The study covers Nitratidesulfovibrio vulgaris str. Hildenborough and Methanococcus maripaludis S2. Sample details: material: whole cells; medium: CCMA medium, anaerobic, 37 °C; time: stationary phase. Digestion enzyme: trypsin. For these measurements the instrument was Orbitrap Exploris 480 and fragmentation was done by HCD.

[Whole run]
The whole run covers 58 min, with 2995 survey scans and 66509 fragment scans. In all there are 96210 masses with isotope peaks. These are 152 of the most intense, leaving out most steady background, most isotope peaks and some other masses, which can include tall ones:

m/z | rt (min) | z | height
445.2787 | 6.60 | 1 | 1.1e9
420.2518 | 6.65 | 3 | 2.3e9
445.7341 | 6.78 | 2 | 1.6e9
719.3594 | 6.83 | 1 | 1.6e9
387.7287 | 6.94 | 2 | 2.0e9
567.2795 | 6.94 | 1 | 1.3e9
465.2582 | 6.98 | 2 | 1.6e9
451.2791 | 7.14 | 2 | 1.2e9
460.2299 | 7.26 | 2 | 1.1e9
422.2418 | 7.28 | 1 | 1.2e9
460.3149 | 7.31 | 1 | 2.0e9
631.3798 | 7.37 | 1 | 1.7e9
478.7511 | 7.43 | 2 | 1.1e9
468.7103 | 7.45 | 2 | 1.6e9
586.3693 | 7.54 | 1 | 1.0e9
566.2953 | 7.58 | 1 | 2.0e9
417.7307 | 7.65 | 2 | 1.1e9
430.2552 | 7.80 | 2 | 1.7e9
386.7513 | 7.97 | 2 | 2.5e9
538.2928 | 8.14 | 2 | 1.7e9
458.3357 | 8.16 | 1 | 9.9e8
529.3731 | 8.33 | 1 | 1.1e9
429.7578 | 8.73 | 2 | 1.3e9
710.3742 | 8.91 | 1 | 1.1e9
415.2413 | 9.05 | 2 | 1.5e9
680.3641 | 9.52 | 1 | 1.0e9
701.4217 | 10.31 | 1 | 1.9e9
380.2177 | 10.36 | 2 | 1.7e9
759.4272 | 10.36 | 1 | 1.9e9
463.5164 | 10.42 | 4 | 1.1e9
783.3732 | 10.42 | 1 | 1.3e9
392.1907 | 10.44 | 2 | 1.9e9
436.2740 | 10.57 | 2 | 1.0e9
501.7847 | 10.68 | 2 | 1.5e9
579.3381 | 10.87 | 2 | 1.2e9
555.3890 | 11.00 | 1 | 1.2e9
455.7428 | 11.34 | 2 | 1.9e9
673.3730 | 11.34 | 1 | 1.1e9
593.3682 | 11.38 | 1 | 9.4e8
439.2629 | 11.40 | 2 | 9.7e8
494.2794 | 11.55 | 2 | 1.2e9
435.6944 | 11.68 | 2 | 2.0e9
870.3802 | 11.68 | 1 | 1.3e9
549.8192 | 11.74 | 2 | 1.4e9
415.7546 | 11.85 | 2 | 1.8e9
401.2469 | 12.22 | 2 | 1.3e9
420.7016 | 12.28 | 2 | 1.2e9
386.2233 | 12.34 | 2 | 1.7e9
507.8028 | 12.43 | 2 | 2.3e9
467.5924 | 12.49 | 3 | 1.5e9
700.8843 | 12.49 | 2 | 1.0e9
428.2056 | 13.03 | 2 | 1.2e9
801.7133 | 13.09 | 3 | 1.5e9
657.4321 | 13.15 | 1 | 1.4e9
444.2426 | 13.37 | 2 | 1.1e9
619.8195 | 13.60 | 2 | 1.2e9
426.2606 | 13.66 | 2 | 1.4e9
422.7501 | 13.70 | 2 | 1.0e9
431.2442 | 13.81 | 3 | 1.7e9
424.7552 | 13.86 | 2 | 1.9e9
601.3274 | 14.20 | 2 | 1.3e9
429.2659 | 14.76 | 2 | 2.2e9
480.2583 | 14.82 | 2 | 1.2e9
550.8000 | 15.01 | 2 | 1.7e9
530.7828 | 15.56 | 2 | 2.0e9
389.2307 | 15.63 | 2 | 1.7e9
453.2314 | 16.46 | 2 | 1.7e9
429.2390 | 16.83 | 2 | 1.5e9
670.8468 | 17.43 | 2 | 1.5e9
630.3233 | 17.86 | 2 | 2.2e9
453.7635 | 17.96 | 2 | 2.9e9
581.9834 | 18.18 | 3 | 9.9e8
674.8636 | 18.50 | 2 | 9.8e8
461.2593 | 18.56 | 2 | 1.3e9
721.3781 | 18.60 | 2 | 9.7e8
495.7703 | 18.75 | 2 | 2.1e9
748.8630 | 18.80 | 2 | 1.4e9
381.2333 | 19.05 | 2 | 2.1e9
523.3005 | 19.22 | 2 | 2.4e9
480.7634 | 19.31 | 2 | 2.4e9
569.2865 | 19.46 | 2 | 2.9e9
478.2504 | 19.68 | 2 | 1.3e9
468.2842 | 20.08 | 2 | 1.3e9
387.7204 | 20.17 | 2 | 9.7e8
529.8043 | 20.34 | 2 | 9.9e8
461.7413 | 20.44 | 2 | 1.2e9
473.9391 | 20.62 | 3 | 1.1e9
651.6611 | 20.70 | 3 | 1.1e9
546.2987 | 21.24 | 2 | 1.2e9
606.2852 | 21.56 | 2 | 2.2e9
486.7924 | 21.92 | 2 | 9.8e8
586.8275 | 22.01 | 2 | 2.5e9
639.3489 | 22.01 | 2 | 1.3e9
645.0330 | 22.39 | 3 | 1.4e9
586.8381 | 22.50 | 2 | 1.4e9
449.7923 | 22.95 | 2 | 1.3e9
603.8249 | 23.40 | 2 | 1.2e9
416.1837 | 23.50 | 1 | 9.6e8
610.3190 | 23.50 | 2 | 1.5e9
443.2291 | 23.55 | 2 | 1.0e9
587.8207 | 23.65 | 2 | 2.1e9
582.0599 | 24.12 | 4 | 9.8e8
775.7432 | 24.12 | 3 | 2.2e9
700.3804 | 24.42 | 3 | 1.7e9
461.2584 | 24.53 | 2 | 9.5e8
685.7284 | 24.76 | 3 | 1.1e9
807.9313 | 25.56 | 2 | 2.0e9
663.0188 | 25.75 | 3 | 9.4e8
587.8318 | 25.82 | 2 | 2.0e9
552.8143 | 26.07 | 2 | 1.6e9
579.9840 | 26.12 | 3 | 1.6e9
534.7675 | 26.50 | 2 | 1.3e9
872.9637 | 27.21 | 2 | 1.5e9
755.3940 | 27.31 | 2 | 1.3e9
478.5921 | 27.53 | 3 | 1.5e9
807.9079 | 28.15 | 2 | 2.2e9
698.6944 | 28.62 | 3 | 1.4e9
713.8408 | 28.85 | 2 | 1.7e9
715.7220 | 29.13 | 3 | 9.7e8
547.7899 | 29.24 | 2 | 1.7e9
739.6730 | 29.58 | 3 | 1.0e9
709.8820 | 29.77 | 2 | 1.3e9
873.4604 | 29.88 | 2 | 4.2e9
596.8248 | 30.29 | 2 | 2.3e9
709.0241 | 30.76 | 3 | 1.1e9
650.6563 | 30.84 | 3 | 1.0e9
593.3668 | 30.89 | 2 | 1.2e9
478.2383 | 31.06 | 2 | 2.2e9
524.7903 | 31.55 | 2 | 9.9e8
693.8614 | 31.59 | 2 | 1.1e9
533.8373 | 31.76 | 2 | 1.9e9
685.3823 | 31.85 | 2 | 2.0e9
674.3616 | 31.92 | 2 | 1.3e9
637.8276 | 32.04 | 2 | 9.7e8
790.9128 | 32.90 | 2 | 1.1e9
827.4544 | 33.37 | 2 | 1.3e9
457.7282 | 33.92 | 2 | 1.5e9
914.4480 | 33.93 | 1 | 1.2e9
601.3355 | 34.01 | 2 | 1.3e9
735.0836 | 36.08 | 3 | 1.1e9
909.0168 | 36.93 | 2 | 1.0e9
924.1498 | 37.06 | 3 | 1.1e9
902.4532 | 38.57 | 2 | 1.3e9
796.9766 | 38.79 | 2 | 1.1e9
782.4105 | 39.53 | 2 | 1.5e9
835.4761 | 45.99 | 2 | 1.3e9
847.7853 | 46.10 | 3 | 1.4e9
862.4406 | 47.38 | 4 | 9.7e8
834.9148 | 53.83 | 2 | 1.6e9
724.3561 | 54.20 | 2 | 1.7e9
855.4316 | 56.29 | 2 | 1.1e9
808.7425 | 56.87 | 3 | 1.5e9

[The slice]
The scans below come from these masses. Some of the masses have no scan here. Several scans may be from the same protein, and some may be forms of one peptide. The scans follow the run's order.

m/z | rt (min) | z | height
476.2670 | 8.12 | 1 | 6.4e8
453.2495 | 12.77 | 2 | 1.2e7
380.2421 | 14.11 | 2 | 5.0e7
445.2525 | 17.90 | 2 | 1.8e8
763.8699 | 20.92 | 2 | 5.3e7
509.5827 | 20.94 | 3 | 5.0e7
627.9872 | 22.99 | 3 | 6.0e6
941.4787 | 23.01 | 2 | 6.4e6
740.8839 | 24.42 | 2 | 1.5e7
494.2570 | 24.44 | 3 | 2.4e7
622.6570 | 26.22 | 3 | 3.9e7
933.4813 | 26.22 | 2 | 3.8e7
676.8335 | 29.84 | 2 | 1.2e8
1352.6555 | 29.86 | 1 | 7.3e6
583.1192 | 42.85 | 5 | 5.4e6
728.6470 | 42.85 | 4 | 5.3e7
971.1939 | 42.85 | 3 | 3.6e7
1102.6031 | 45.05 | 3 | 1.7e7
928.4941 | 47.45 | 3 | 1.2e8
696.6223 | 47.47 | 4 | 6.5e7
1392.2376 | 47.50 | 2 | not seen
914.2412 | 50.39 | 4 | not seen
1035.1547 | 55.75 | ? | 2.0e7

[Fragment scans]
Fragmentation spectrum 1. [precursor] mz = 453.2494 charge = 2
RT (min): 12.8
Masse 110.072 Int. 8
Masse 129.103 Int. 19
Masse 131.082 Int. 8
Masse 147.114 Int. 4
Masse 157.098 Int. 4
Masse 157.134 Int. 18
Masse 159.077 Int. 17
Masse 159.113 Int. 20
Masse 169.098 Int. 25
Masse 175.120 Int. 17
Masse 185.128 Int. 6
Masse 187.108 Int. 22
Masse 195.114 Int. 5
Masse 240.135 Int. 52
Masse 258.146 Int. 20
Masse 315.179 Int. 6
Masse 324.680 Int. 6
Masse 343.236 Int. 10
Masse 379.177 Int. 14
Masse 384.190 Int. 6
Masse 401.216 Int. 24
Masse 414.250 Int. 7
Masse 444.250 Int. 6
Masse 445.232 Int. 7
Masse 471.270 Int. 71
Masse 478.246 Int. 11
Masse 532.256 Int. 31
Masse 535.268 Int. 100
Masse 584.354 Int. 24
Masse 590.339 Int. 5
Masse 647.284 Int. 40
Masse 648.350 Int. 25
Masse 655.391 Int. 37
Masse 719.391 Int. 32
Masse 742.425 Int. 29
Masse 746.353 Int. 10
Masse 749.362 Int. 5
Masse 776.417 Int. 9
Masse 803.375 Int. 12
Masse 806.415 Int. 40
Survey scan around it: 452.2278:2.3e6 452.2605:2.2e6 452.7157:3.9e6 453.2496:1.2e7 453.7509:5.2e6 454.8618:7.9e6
Interpretation: VSAIGVGM(+15.99)R [99%]
Protein: Aspartokinase (DVU_1913, Q72AS8, Nitratidesulfovibrio vulgaris)
Fragment assignments:
535.27: y5
471.27: y5-64
240.14: b3-18
806.42: y8
655.39: y7-64
719.39: y7
742.43: y8-64
169.10: b2-18
648.35: y6
584.35: y6-64
187.11: b2
159.11: a2
258.15: b3
129.10: int GV-28
157.13: int AI-28
175.12: y1
379.18: y3
478.25: y4
414.25: y4-64
315.18: y3-64
324.68: y6(2+)
185.13: int AI
157.10: int GV
Probable second peptide in the scan: TGVDMPER/2 at m/z 452.72, with b2 159.08, y3 401.22, y4 532.26, y5 647.28, y6 746.35, y7 803.38

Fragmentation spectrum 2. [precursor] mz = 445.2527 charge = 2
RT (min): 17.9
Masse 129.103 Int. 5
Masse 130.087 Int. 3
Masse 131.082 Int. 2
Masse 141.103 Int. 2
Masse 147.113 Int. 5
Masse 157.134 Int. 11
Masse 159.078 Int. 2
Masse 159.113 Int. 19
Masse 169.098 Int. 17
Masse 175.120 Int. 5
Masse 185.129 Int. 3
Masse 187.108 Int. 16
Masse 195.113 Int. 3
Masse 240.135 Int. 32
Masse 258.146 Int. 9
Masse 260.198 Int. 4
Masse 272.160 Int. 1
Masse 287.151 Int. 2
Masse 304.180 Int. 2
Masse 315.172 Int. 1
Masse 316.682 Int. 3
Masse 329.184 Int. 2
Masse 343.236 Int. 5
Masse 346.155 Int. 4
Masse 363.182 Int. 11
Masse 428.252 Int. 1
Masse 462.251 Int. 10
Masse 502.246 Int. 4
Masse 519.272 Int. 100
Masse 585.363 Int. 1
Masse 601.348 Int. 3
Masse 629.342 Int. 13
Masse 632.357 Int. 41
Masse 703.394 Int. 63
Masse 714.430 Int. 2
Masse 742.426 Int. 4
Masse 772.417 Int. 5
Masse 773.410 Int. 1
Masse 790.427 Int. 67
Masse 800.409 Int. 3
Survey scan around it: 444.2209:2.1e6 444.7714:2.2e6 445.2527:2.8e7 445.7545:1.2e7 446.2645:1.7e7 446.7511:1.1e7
Relative to scan 1, this peptide measures about 15.99 Da lighter. Recurring here: scan 1's b2, b3 and y1. Shifted by that mass, divided by the ion's charge: that scan's y3 to 363.18, y4 to 462.25, y5 to 519.27, y6 to 632.36, y6(2+) to 316.68.
Interpretation: VSAIGVGMR [99%]
Protein: Aspartokinase (DVU_1913, Q72AS8, Nitratidesulfovibrio vulgaris)
Fragment assignments:
519.27: y5
790.43: y8
703.39: y7
632.36: y6
240.14: b3-18
159.11: a2
169.10: b2-18
187.11: b2
157.13: int AI-28
363.18: y3
462.25: y4
258.15: b3
175.12: y1
772.42: y8-18
346.16: y3-17
502.25: y5-17
185.13: int AI
316.68: y6(2+)
159.08: int SA
131.08: int SA-28
329.18: int SAIG
428.25: b5
272.16: int SAI

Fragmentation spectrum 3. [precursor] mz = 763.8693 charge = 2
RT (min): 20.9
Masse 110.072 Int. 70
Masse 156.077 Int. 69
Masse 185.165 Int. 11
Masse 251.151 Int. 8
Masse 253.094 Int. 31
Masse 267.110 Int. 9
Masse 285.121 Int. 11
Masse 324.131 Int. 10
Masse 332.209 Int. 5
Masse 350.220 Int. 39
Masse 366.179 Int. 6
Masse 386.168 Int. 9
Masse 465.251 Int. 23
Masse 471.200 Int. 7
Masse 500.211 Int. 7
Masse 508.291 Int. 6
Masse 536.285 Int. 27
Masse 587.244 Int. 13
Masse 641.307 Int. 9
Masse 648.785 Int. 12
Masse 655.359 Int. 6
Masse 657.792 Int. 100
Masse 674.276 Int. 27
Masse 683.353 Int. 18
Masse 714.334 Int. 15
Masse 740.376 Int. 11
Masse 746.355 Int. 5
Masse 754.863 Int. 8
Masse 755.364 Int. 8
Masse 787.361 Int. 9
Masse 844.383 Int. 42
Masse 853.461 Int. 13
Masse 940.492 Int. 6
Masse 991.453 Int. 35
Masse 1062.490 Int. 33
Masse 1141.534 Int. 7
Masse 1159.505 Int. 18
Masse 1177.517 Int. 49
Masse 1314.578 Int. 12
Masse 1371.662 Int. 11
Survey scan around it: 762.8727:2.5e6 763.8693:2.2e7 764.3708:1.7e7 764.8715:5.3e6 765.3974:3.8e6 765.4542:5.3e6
Interpretation: VLHDAFGLSSNTEH [99%]
Protein: Aspartokinase (DVU_1913, Q72AS8, Nitratidesulfovibrio vulgaris)
Fragment assignments:
657.79: y12(2+)
110.07: H immonium
156.08: y1
1177.52: y11
844.38: y8
350.22: b3
991.45: y9
1062.49: y10
253.09: int HD
536.29: b5
674.28: y6
465.25: b4
683.35: b6
1159.51: y11-18
714.33: y13(2+)
587.24: y5
853.46: b8
1314.58: y12
648.79: y12-18(2+)
740.38: b7
185.17: a2
1371.66: b13
285.12: y2
324.13: int HDA
386.17: y3
267.11: y2-18
787.36: y7
755.36: parent-18(2+) M+1
754.86: parent-18(2+)
251.15: int LH
471.20: int HDAF
500.21: y4
508.29: a5
366.18: int LHD
655.36: a6
940.49: b9
332.21: b3-18

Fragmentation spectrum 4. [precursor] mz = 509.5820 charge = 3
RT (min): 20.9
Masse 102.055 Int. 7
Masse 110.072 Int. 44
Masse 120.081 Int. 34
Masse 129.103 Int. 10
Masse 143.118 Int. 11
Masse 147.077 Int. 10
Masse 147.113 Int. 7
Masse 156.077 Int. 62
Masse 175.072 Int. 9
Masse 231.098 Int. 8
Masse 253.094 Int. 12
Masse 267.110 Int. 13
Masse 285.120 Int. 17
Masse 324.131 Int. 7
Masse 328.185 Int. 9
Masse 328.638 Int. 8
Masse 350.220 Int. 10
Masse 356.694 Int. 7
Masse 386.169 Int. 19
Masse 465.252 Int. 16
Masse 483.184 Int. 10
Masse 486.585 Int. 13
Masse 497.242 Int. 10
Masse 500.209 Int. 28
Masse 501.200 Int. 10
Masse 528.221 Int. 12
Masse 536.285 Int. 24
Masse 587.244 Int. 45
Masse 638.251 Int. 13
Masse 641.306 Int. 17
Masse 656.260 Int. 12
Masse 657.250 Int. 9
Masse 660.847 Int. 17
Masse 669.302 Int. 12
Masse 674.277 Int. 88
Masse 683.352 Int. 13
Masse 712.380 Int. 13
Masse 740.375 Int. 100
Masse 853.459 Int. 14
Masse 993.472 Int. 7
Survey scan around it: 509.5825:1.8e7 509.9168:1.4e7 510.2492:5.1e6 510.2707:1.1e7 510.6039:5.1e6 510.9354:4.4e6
The same neutral mass as scan 3, at another charge and at about the same time. Shared peaks include that scan's b7, b8, y1, y2, y3, y4, y5 and y6.
Interpretation: VLHDAFGLSSNTEH [99%]
Protein: Aspartokinase (DVU_1913, Q72AS8, Nitratidesulfovibrio vulgaris)
Fragment assignments:
740.38: b7
674.28: y6
156.08: y1
587.24: y5
110.07: H immonium
120.08: F immonium
500.21: y4
536.29: b5
386.17: y3
285.12: y2
465.25: b4
853.46: b8
267.11: y2-18
683.35: b6
712.38: a7
656.26: y6-18
253.09: int HD
147.08: int SS-28
350.22: b3
483.18: y4-17
657.25: y6-17
175.07: int SS
231.10: int TE
328.64: y6-18(2+)
102.06: E immonium
324.13: int HDA

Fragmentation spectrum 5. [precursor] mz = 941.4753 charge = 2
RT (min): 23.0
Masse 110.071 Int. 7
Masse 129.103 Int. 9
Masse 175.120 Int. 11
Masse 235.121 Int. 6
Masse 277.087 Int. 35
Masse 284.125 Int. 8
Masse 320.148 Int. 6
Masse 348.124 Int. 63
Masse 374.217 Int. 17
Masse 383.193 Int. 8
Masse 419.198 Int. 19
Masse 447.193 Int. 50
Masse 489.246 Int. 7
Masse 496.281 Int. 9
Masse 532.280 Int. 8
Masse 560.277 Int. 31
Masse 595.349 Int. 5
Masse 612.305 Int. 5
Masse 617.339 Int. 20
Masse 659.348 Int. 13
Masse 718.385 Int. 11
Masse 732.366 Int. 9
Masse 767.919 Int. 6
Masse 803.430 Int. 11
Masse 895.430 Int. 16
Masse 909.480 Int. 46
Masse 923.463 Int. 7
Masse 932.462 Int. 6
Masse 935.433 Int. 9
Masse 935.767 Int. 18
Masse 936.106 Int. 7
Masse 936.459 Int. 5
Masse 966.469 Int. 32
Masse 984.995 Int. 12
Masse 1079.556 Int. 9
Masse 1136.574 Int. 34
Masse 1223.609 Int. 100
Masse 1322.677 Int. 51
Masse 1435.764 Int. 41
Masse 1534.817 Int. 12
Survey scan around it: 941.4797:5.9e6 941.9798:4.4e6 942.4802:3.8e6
Interpretation: M(+15.99)EAVLVSGIAYDKDQAR [99%]
Protein: Aspartokinase (DVU_1913, Q72AS8, Nitratidesulfovibrio vulgaris)
Fragment assignments:
1223.61: y11
348.12: b3
1322.68: y12
447.19: b4
909.48: parent-64(2+)
1435.76: y13
277.09: b2
1136.57: y10
966.47: y8
560.28: b5
617.34: y5
419.20: a4
374.22: y3
895.43: y7
659.35: b6
1534.82: y14
718.39: y13(2+)
803.43: y15(2+)
175.12: y1
1079.56: y9
732.37: y6
496.28: b5-64
383.19: b4-64
284.13: b3-64
532.28: a5
489.25: y4
767.92: y14(2+)
595.35: b6-64
612.31: y11(2+)

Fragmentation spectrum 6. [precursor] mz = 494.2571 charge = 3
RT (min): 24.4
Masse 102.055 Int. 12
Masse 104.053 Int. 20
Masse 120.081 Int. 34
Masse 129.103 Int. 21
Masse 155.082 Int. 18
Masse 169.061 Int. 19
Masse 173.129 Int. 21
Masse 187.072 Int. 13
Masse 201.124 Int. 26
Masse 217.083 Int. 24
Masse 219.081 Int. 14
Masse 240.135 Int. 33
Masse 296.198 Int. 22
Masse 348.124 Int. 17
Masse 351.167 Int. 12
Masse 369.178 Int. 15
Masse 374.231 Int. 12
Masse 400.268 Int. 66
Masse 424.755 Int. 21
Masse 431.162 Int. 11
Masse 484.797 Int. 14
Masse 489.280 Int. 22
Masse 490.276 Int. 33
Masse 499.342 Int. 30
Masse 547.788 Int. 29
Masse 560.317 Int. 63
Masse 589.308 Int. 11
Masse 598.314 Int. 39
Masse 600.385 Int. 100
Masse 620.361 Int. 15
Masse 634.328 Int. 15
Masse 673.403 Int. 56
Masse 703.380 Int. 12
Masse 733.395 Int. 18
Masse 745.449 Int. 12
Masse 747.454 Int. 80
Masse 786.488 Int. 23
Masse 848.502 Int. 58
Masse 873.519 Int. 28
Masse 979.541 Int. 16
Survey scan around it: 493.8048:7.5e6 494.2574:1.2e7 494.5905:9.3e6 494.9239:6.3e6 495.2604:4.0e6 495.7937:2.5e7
Interpretation: EGVTDMTFTVPRK [99%]
Protein: Aspartokinase (DVU_1913, Q72AS8, Nitratidesulfovibrio vulgaris)
Fragment assignments:
600.39: y5
747.45: y6
400.27: y3
848.50: y7
598.31: y10(2+)
120.08: F immonium
490.28: y8(2+)
499.34: y4
547.79: y9(2+)
217.08: int TD
129.10: y1-18
424.76: y7(2+)
104.05: M immonium
169.06: b2-18
348.12: int TDM
979.54: y8
369.18: b4-18
187.07: b2
102.06: a1
374.23: y6(2+)
589.31: y10-18(2+)
Probable second peptide in the scan: ISIIASGGIR/2 at m/z 493.81, with b2 201.12, y5 489.28, y6 560.32, y7 673.40, y8 786.49, y9 873.52

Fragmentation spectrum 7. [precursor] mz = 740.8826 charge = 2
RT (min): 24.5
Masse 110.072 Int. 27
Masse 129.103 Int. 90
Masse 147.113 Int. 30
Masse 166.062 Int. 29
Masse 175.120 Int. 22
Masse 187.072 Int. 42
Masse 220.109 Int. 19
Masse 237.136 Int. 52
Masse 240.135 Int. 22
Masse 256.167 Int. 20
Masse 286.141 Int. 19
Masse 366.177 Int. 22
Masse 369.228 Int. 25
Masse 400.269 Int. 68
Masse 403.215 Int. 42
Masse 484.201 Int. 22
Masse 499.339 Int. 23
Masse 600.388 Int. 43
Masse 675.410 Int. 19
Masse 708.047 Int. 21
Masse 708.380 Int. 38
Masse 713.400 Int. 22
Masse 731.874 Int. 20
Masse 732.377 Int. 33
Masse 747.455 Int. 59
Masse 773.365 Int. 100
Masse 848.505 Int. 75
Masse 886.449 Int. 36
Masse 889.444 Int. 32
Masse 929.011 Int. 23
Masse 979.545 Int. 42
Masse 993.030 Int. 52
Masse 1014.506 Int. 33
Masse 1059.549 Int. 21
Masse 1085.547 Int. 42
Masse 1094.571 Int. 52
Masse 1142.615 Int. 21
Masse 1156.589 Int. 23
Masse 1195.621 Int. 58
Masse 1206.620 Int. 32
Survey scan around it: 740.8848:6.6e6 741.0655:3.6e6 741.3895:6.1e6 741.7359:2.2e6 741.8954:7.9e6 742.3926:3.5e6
Same neutral mass as scan 6, at another charge and at about the same time. The peaks in common include that scan's b2, y3, y4, y5, y6, y7 and y8.
Interpretation: EGVTDMTFTVPRK [99%]
Protein: Aspartokinase (DVU_1913, Q72AS8, Nitratidesulfovibrio vulgaris)
Fragment assignments:
129.10: y1-18
848.51: y7
400.27: y3
747.46: y6
1195.62: y10
1094.57: y9
600.39: y5
979.55: y8
187.07: b2
732.38: parent-18(2+) M+1
147.11: y1
499.34: y4
731.87: parent-18(2+)
286.14: b3

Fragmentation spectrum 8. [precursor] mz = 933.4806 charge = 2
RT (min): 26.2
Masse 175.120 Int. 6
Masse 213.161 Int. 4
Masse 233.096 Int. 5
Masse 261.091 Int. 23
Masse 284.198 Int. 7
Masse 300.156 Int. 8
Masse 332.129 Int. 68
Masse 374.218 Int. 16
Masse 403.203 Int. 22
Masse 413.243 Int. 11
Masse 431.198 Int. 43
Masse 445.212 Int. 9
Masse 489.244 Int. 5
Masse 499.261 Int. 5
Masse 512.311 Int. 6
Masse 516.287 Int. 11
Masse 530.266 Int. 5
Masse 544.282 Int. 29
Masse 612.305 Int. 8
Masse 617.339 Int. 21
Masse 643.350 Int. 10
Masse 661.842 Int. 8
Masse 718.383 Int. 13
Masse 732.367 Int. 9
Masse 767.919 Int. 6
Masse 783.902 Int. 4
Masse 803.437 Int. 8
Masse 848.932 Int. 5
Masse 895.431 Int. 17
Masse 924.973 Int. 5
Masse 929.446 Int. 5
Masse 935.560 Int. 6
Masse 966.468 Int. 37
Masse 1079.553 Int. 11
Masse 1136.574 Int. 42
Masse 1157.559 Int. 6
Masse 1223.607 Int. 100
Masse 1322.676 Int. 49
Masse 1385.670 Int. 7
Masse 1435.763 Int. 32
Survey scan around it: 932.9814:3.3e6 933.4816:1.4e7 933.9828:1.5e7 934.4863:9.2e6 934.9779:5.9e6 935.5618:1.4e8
Compared with scan 5, this peptide measures about 15.99 Da lighter. The peaks in common include that scan's y10, y11, y11(2+), y12, y13, y13(2+), y14(2+) and y15(2+). Moved by the same mass: that scan's b2 to 261.09, b3 to 332.13, b4 to 431.20, b5 to 544.28, b6 to 643.35.
Interpretation: MEAVLVSGIAYDKDQAR [99%]
Protein: Aspartokinase (DVU_1913, Q72AS8, Nitratidesulfovibrio vulgaris)
Fragment assignments:
1223.61: y11
332.13: b3
1322.68: y12
431.20: b4
1136.57: y10
966.47: y8
1435.76: y13
544.28: b5
261.09: b2
403.20: a4
617.34: y5
895.43: y7
374.22: y3
718.38: y13(2+)
413.24: int EAVL
1079.55: y9
516.29: a5
643.35: b6
732.37: y6
803.44: y15(2+)
300.16: int EAV
661.84: y12(2+)
612.31: y11(2+)
284.20: int AVL
767.92: y14(2+)
175.12: y1
924.97: parent-17(2+)
233.10: a2
489.24: y4
213.16: int VL

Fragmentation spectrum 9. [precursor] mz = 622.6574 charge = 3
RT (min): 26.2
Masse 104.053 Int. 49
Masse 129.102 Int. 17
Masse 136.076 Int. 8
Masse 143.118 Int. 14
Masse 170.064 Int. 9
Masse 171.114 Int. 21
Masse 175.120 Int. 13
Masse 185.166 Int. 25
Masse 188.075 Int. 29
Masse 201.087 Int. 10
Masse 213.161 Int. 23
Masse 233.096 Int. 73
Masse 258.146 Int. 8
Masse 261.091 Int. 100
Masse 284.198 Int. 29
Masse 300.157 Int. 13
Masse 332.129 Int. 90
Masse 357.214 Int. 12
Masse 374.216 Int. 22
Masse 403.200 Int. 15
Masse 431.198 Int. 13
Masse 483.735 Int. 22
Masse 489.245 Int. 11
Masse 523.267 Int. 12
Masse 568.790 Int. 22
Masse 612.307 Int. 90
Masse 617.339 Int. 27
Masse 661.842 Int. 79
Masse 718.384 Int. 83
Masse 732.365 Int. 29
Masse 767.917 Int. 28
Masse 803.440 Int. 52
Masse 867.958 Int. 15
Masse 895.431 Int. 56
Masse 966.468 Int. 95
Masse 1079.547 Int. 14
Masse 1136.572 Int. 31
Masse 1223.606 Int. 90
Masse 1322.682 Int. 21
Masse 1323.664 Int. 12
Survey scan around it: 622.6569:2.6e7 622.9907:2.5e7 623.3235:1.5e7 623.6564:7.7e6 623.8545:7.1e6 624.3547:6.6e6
The same neutral mass as scan 8, at another charge and at about the same time. Recurring here: that scan's y10, y11, y11(2+), y12, y12(2+), y13(2+), y14(2+) and y15(2+).
Interpretation: MEAVLVSGIAYDKDQAR [99%]
Protein: Aspartokinase (DVU_1913, Q72AS8, Nitratidesulfovibrio vulgaris)
Fragment assignments:
261.09: b2
966.47: y8
1223.61: y11
612.31: y11(2+)
332.13: b3
718.38: y13(2+)
661.84: y12(2+)
233.10: a2
895.43: y7
803.44: y15(2+)
104.05: M immonium
1136.57: y10
284.20: int AVL
732.37: y6
767.92: y14(2+)
617.34: y5
185.17: int VL-28
213.16: int VL
483.74: y8(2+)
568.79: y10(2+)
374.22: y3
1322.68: y12
171.11: int AV
403.20: a4
867.96: y16(2+)
143.12: int AV-28
1079.55: y9
300.16: int EAV
431.20: b4
175.12: y1
357.21: int LVSG
489.25: y4
201.09: int EA
136.08: Y immonium
258.15: int SGI

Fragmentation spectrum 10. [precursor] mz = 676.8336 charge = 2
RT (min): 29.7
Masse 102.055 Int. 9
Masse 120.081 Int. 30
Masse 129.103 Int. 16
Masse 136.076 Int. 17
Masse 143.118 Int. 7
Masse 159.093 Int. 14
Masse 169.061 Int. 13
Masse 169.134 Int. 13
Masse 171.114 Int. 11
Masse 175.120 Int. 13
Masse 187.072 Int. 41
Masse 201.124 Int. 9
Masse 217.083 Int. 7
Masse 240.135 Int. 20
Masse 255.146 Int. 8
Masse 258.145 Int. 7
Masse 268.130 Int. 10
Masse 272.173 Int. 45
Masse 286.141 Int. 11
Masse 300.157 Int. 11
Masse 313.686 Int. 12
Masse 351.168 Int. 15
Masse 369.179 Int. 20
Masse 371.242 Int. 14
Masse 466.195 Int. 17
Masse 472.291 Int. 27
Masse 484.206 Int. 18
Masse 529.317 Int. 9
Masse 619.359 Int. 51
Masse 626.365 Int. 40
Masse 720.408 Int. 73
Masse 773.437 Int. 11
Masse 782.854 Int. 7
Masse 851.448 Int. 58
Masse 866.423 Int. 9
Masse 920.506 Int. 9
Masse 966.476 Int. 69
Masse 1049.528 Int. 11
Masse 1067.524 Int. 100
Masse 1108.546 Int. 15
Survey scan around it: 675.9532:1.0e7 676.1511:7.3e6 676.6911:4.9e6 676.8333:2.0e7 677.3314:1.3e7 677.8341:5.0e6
Against scan 6, the neutral mass is about 128.10 Da lighter. Recurring here: scan 6's b2. Shifted by that mass: scan 6's y3 to 272.17 (y2 here), y4 to 371.24 (y3 here), y5 to 472.29 (y4 here), y6 to 619.36 (y5 here), y7 to 720.41 (y6 here).
Interpretation: EGVTDMTFTVPR [99%]
Protein: Aspartokinase (DVU_1913, Q72AS8, Nitratidesulfovibrio vulgaris)
Fragment assignments:
1067.52: y9
720.41: y6
966.48: y8
851.45: y7
619.36: y5
272.17: y2
187.07: b2
120.08: F immonium
472.29: y4
369.18: b4-18
484.21: b5-18
371.24: y3
175.12: y1
169.06: b2-18
286.14: b3
268.13: b3-18
201.12: int VT
102.06: a1
255.15: y2-17
258.15: a3
217.08: int TD

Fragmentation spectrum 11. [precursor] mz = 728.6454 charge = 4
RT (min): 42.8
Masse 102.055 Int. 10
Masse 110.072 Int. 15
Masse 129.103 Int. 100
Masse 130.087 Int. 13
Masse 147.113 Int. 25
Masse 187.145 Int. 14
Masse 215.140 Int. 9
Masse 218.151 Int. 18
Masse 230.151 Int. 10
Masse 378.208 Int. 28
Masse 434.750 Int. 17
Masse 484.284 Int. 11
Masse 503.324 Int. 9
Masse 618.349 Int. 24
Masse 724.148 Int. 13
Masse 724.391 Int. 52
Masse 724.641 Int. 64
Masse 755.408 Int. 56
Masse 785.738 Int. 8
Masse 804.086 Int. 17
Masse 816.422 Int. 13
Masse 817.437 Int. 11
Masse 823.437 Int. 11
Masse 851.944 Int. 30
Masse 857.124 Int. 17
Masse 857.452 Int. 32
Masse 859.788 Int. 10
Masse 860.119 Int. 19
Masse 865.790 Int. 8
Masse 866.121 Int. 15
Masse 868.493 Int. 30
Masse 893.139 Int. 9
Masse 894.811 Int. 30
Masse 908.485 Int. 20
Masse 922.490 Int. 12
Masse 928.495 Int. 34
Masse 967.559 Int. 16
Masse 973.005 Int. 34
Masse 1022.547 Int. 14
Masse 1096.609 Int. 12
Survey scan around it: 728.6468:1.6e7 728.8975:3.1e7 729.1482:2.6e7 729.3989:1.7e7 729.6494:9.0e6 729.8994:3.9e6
Interpretation: KTLTLMEGIREETEALEVLHDVSVAK [99%]
Protein: Aspartokinase (DVU_1913, Q72AS8, Nitratidesulfovibrio vulgaris)
Fragment assignments:
129.10: y1-18
724.64: parent-17(4+) M+1
755.41: y7
724.39: parent-17(4+)
973.01: b17(2+)
928.50: y25(3+)
857.45: b8-17
851.94: b15(2+)
868.49: y8
894.81: y24(3+)
378.21: y7(2+)
147.11: y1
618.35: y6
908.49: b16(2+)
218.15: y2
434.75: y8(2+)
967.56: y9
110.07: H immonium
866.12: b23(3+) M+1
1022.55: b18(2+)
187.15: int TL-28
130.09: y1-17
724.15: parent-18(4+)
816.42: b14(2+)
1096.61: y10
922.49: b25(3+)
823.44: y22(3+)
484.28: y9(2+)
102.06: E immonium
230.15: b2
503.32: y5
215.14: int TL
865.79: b23(3+)
785.74: y21(3+)

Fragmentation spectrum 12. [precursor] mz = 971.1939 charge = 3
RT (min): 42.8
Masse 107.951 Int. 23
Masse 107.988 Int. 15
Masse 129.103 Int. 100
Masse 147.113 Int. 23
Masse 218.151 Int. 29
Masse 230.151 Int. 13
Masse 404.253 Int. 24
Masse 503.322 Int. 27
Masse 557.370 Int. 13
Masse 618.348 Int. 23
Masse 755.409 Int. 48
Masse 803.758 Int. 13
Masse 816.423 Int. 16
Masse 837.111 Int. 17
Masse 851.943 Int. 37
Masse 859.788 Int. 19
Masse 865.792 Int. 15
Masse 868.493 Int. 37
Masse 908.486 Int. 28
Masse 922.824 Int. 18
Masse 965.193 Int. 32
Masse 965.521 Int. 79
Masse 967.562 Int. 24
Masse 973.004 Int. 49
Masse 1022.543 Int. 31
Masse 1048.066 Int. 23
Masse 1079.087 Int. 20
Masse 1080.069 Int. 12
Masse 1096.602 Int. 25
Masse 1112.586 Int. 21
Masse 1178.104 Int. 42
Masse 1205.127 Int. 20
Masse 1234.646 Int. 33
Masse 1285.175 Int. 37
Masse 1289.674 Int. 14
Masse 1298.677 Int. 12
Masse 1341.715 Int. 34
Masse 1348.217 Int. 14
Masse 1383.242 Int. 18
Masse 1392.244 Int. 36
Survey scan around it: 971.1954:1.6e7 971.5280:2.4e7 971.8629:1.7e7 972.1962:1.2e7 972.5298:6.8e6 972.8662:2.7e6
The same neutral mass as scan 11, in a different charge state and at about the same time. Recurring here: that scan's y1, y2, y5, y6, y7, y8, y9 and y10.
Interpretation: KTLTLMEGIREETEALEVLHDVSVAK [99%]
Protein: Aspartokinase (DVU_1913, Q72AS8, Nitratidesulfovibrio vulgaris)
Fragment assignments:
129.10: y1-18
965.52: parent-17(3+)
973.00: b17(2+)
755.41: y7
1178.10: y21(2+)
851.94: b15(2+)
1285.18: y23(2+)
868.49: y8
1392.24: y25(2+)
1341.72: y24(2+)
1234.65: y22(2+)
965.19: parent-18(3+)
1022.54: b18(2+)
218.15: y2
908.49: b16(2+)
503.32: y5
1096.60: y10
967.56: y9
404.25: y4
147.11: y1
1048.07: y19(2+)
618.35: y6
1112.59: y20(2+)
1079.09: b19(2+)
1205.13: b21(2+)
1383.24: b25(2+)
816.42: b14(2+)
1289.67: b23-17(2+)
557.37: b5
230.15: b2

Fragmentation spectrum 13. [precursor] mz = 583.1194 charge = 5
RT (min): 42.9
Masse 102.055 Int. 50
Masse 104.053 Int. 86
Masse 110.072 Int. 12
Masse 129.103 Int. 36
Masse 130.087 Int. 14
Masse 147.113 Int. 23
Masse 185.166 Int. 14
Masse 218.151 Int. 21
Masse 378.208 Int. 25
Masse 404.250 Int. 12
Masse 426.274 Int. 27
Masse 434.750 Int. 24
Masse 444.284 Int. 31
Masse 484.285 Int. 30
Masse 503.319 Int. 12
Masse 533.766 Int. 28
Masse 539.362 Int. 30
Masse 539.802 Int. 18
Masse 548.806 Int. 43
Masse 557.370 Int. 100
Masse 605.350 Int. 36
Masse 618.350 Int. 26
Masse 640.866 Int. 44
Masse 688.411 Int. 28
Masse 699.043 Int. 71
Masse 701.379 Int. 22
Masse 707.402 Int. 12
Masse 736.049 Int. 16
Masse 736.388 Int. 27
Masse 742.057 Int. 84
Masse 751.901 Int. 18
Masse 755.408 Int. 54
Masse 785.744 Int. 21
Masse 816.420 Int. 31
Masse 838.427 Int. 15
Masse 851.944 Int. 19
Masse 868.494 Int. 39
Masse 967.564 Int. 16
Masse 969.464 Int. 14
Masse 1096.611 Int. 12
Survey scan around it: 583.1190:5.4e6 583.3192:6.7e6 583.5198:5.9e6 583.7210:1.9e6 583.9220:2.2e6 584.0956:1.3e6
The same neutral mass as scan 12, at another charge and at about the same time. Shared peaks include scan 12's y2, y4, y5, y6, y7, y8, y9 and y10.
Interpretation: KTLTLMEGIREETEALEVLHDVSVAK [99%]
Protein: Aspartokinase (DVU_1913, Q72AS8, Nitratidesulfovibrio vulgaris)
Fragment assignments:
557.37: b5
104.05: M immonium
742.06: y20(3+)
699.04: y19(3+)
755.41: y7
102.06: E immonium
640.87: y12(2+)
548.81: y10(2+)
868.49: y8
129.10: y1-18
605.35: y11(2+)
444.28: b4
816.42: b14(2+)
539.36: b5-18
484.29: y9(2+)
688.41: b6
426.27: b4-18
618.35: y6
378.21: y7(2+)
434.75: y8(2+)
147.11: y1
701.38: b12(2+)
218.15: y2
785.74: y21(3+)
851.94: b15(2+)
751.90: b13(2+)
539.80: y10-18(2+)
967.56: y9
130.09: y1-17
110.07: H immonium
1096.61: y10
503.32: y5
404.25: y4

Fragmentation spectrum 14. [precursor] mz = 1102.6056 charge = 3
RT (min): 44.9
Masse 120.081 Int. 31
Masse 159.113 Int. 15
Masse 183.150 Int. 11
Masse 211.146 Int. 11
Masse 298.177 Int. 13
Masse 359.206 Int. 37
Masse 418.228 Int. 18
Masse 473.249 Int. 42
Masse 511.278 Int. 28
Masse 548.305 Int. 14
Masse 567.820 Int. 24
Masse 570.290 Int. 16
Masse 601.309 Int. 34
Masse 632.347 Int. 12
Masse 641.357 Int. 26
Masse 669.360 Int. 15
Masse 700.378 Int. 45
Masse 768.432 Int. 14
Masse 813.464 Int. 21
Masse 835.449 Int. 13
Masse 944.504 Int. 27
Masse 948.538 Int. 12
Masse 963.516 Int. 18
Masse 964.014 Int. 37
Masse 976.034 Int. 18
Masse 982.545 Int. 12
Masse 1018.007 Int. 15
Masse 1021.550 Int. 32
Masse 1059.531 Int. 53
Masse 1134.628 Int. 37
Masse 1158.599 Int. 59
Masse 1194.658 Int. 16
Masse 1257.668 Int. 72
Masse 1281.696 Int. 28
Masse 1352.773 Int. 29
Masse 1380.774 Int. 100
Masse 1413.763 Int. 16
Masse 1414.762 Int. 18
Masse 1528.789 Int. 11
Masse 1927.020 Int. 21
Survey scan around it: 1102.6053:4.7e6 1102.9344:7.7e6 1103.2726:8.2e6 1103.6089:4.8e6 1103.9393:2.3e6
Interpretation: SVPDRPGVAAAIFVPLSTNGVVVDMIVQNPSR [90%]
Protein: Aspartokinase (DVU_1913, Q72AS8, Nitratidesulfovibrio vulgaris)
Fragment assignments:
1380.77: b14
1257.67: y11
1158.60: y10
1059.53: y9
700.38: y6
473.25: y4
964.01: y18(2+) M+1
359.21: y3
1134.63: b12
601.31: y5
1021.55: b11
120.08: F immonium
1352.77: a14
511.28: b11(2+)
1281.70: b13
944.50: y8
641.36: b13(2+)
567.82: b12(2+)
813.46: y7
963.52: y18(2+)
1414.76: y13 M+1
1413.76: y13
570.29: int PLSTNG
159.11: a2
298.18: int PLS
632.35: b13-18(2+)
211.15: int PL
183.15: int PL-28

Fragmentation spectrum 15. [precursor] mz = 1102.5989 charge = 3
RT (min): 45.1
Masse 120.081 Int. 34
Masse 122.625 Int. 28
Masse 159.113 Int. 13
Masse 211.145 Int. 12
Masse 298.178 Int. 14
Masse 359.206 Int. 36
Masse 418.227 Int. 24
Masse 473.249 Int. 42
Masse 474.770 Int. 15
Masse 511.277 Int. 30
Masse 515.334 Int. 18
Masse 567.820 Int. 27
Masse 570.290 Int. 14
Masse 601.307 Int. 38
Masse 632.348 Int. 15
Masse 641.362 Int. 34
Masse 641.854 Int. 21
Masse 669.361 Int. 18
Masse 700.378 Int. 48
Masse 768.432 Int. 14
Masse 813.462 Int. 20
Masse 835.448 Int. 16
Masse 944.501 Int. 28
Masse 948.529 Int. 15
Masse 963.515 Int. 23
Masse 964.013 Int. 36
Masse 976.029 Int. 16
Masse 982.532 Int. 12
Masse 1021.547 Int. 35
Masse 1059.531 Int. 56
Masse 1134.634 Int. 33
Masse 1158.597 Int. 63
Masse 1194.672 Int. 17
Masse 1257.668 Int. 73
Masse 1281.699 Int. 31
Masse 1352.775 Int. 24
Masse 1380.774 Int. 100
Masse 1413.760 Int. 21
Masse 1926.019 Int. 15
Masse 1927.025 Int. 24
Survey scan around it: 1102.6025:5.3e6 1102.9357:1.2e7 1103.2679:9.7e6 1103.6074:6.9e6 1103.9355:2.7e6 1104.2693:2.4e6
The same precursor as scan 14 and at about the same time. Shared peaks include scan 14's y6, y7, y8, y9, y10, y11, y13 and y18(2+).
Interpretation: SVPDRPGVAAAIFVPLSTNGVVVDMIVQNPSR [90%]
Protein: Aspartokinase (DVU_1913, Q72AS8, Nitratidesulfovibrio vulgaris)
Fragment assignments:
1380.77: b14
1257.67: y11
1158.60: y10
1059.53: y9
700.38: y6
473.25: y4
601.31: y5
359.21: y3
964.01: y18(2+) M+1
1021.55: b11
120.08: F immonium
1134.63: b12
1281.70: b13
511.28: b11(2+)
944.50: y8
567.82: b12(2+)
1927.03: y18 M+1
1352.78: a14
963.52: y18(2+)
1413.76: y13
813.46: y7
632.35: b13-18(2+)
1926.02: y18
298.18: int PLS
570.29: int PLSTNG
159.11: a2
211.15: int PL

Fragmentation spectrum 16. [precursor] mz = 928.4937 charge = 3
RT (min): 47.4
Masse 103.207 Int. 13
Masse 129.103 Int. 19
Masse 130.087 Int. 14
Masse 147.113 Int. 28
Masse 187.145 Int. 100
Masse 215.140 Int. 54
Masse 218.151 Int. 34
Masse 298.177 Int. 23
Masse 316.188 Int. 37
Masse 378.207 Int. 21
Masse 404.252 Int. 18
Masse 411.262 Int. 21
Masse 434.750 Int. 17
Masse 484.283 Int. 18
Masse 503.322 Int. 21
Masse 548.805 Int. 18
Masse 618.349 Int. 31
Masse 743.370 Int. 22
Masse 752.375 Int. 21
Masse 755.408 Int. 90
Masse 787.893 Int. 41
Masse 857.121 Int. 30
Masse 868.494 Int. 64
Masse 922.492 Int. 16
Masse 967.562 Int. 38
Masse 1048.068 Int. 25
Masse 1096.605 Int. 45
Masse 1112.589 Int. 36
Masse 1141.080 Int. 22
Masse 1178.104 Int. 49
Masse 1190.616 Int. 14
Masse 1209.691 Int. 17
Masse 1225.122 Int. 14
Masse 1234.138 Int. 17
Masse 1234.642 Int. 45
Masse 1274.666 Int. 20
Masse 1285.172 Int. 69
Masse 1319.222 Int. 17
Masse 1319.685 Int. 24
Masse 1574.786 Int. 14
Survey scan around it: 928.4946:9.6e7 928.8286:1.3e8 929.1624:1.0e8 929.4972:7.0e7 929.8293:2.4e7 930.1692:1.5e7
Against scan 11, this peptide measures about 128.09 Da lighter. The peaks in common include that scan's y6, y7, y7(2+), y8, y8(2+), y9, y9(2+) and y10. Shifted by that mass, divided by the ion's charge: that scan's b14(2+) to 752.38 (b13(2+) here), b15(2+) to 787.89 (b14(2+) here).
Interpretation: TLTLMEGIREETEALEVLHDVSVAK [99%]
Protein: Aspartokinase (DVU_1913, Q72AS8, Nitratidesulfovibrio vulgaris)
Fragment assignments:
187.15: a2
755.41: y7
1285.17: y23(2+)
868.49: y8
215.14: b2
1178.10: y21(2+)
1096.61: y10
1234.64: y22(2+)
787.89: b14(2+)
967.56: y9
316.19: b3
1112.59: y20(2+)
218.15: y2
618.35: y6
857.12: y23(3+)
147.11: y1
1048.07: y19(2+)
298.18: b3-18
743.37: b13-18(2+)
1141.08: b20(2+)
411.26: b4-18
752.38: b13(2+)
378.21: y7(2+)
503.32: y5
1274.67: b23-18(2+)
129.10: y1-18
404.25: y4
548.81: y10(2+)
484.28: y9(2+)
1209.69: y11
434.75: y8(2+)
1234.14: b22(2+)
922.49: parent-18(3+)
1225.12: b22-18(2+)
1190.62: b21(2+)
130.09: y1-17
1574.79: b14

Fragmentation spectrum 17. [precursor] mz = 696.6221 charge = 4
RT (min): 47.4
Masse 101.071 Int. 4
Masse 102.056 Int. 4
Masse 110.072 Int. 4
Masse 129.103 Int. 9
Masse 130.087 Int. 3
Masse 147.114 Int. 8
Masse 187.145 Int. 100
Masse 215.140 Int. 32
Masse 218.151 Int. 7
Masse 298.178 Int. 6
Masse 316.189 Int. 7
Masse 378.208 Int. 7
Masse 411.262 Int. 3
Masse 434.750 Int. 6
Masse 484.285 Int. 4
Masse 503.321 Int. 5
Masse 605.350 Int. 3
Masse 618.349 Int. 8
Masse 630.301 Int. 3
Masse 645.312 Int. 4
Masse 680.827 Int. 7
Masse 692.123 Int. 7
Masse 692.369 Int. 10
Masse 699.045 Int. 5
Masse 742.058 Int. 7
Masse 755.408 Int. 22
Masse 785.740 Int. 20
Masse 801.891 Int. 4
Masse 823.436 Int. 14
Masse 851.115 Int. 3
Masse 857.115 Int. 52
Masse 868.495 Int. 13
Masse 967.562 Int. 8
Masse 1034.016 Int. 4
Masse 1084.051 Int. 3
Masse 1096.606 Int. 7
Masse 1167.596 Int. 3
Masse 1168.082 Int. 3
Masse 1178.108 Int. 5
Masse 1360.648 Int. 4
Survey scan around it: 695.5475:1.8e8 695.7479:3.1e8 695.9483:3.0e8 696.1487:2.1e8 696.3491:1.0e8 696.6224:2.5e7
The same neutral mass as scan 16, at another charge and at about the same time. Recurring here: scan 16's y7(2+), y8, y8(2+), y9, y9(2+), y10, y21(2+) and y23(3+).
Interpretation: TLTLMEGIREETEALEVLHDVSVAK [99%]
Protein: Aspartokinase (DVU_1913, Q72AS8, Nitratidesulfovibrio vulgaris)
Fragment assignments:
187.15: a2
857.12: y23(3+)
215.14: b2
755.41: y7
785.74: y21(3+)
823.44: y22(3+)
868.50: y8
692.37: parent-17(4+)
129.10: y1-18
147.11: y1
618.35: y6
967.56: y9
378.21: y7(2+)
692.12: parent-18(4+)
742.06: y20(3+)
218.15: y2
1096.61: y10
316.19: b3
298.18: b3-18
434.75: y8(2+)
699.05: y19(3+)
1178.11: y21(2+)
503.32: y5
102.06: E immonium
484.29: y9(2+)
110.07: H immonium
130.09: y1-17
411.26: b4-18
605.35: y11(2+)

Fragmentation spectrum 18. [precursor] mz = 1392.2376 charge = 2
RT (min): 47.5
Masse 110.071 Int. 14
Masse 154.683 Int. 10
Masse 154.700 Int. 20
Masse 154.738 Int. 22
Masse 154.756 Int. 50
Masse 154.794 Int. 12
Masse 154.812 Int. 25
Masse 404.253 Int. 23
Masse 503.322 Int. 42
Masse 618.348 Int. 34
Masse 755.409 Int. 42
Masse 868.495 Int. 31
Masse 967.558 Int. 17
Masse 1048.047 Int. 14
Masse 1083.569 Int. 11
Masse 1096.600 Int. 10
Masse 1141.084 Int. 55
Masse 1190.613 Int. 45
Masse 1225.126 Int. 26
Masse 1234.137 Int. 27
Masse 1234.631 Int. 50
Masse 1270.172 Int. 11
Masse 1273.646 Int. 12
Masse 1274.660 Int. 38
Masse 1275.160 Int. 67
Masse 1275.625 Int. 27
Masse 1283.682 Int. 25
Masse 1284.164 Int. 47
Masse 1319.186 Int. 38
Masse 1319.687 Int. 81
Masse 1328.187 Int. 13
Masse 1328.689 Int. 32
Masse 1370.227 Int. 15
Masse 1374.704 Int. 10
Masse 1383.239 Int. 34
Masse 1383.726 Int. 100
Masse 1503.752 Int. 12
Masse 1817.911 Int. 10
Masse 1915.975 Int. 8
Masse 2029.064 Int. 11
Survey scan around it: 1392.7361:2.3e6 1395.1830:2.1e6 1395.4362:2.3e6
Same neutral mass as scan 17, in a different charge state and at about the same time. Shared peaks include scan 17's y5, y6, y7, y8, y9 and y10.
Interpretation: TLTLMEGIREETEALEVLHDVSVAK [99%]
Protein: Aspartokinase (DVU_1913, Q72AS8, Nitratidesulfovibrio vulgaris)
Fragment assignments:
1383.73: parent-17(2+)
1319.69: b24(2+) M+1
1275.16: b23-17(2+)
1141.08: b20(2+)
1234.63: y22(2+)
1190.61: b21(2+)
755.41: y7
503.32: y5
1274.66: b23-18(2+)
1319.19: b24(2+)
618.35: y6
1383.24: parent-18(2+)
868.50: y8
1234.14: b22(2+)
1225.13: b22-18(2+)
1283.68: b23(2+)
404.25: y4
967.56: y9
110.07: H immonium
1048.05: y19(2+)
1273.65: b11
1503.75: b13
1083.57: b19(2+)
2029.06: b18
1374.70: b12
1096.60: y10
1915.98: b17

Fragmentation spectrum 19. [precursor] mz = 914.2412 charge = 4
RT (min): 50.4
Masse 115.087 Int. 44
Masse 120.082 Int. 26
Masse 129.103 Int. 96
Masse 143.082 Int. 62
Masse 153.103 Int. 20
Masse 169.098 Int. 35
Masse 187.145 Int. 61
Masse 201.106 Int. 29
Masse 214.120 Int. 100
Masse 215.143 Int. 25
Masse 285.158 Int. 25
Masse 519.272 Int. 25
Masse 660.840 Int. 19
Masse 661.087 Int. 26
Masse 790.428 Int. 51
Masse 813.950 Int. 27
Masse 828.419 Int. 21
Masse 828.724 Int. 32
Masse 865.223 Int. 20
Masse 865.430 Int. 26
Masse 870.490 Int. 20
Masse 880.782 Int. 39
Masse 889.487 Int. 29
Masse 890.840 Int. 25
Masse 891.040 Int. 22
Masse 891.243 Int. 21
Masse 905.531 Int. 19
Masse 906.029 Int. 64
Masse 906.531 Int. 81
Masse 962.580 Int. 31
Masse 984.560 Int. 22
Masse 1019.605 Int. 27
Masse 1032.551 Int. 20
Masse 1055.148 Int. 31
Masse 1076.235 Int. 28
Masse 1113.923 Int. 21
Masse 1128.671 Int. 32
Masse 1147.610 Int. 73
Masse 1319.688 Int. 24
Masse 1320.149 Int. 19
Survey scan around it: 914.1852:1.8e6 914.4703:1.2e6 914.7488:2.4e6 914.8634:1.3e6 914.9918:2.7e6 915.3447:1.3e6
Interpretation: TLTLMEGIREETEALEVLHDVSVAKVSAIGVGMR [60%]
Protein: Aspartokinase (DVU_1913, Q72AS8, Nitratidesulfovibrio vulgaris), if the peptide is right
Fragment assignments:
187.15: a2
790.43: y8
889.49: y9
519.27: y5
215.14: b2

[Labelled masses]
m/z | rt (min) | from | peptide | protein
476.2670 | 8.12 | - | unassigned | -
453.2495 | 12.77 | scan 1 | VSAIGVGM(+15.99)R | Aspartokinase (Q72AS8)
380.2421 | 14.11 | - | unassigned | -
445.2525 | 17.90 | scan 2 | VSAIGVGMR | Aspartokinase (Q72AS8)
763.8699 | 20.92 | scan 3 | VLHDAFGLSSNTEH | Aspartokinase (Q72AS8)
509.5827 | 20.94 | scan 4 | VLHDAFGLSSNTEH | Aspartokinase (Q72AS8)
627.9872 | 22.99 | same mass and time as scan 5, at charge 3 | M(+15.99)EAVLVSGIAYDKDQAR | Aspartokinase (Q72AS8)
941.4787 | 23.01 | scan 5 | M(+15.99)EAVLVSGIAYDKDQAR | Aspartokinase (Q72AS8)
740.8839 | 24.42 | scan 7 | EGVTDMTFTVPRK | Aspartokinase (Q72AS8)
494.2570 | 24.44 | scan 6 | EGVTDMTFTVPRK | Aspartokinase (Q72AS8)
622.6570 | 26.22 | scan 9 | MEAVLVSGIAYDKDQAR | Aspartokinase (Q72AS8)
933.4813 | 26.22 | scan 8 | MEAVLVSGIAYDKDQAR | Aspartokinase (Q72AS8)
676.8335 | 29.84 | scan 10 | EGVTDMTFTVPR | Aspartokinase (Q72AS8)
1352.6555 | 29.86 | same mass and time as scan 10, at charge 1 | EGVTDMTFTVPR | Aspartokinase (Q72AS8)
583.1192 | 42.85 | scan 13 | KTLTLMEGIREETEALEVLHDVSVAK | Aspartokinase (Q72AS8)
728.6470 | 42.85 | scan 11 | KTLTLMEGIREETEALEVLHDVSVAK | Aspartokinase (Q72AS8)
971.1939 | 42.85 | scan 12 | KTLTLMEGIREETEALEVLHDVSVAK | Aspartokinase (Q72AS8)
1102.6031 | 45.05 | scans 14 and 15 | SVPDRPGVAAAIFVPLSTNGVVVDMIVQNPSR | Aspartokinase (Q72AS8)
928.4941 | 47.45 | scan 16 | TLTLMEGIREETEALEVLHDVSVAK | Aspartokinase (Q72AS8)
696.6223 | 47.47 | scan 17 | TLTLMEGIREETEALEVLHDVSVAK | Aspartokinase (Q72AS8)
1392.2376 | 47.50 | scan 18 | TLTLMEGIREETEALEVLHDVSVAK | Aspartokinase (Q72AS8)
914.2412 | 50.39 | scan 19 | TLTLMEGIREETEALEVLHDVSVAKVSAIGVGMR (uncertain) | Aspartokinase (Q72AS8), if the peptide is right
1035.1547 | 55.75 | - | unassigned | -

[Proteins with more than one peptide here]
- Scans 1, 2, 3, 4, 5, 6, 7, 8, 9, 10, 11, 12, 13, 14, 15, 16, 17 and 18: 8 peptides of Aspartokinase (DVU_1913, Q72AS8, Nitratidesulfovibrio vulgaris). These scans cover residues 247-263, 268-312, 316-350 and 395-408 of its 408 residues. Scan 19 may belong here too.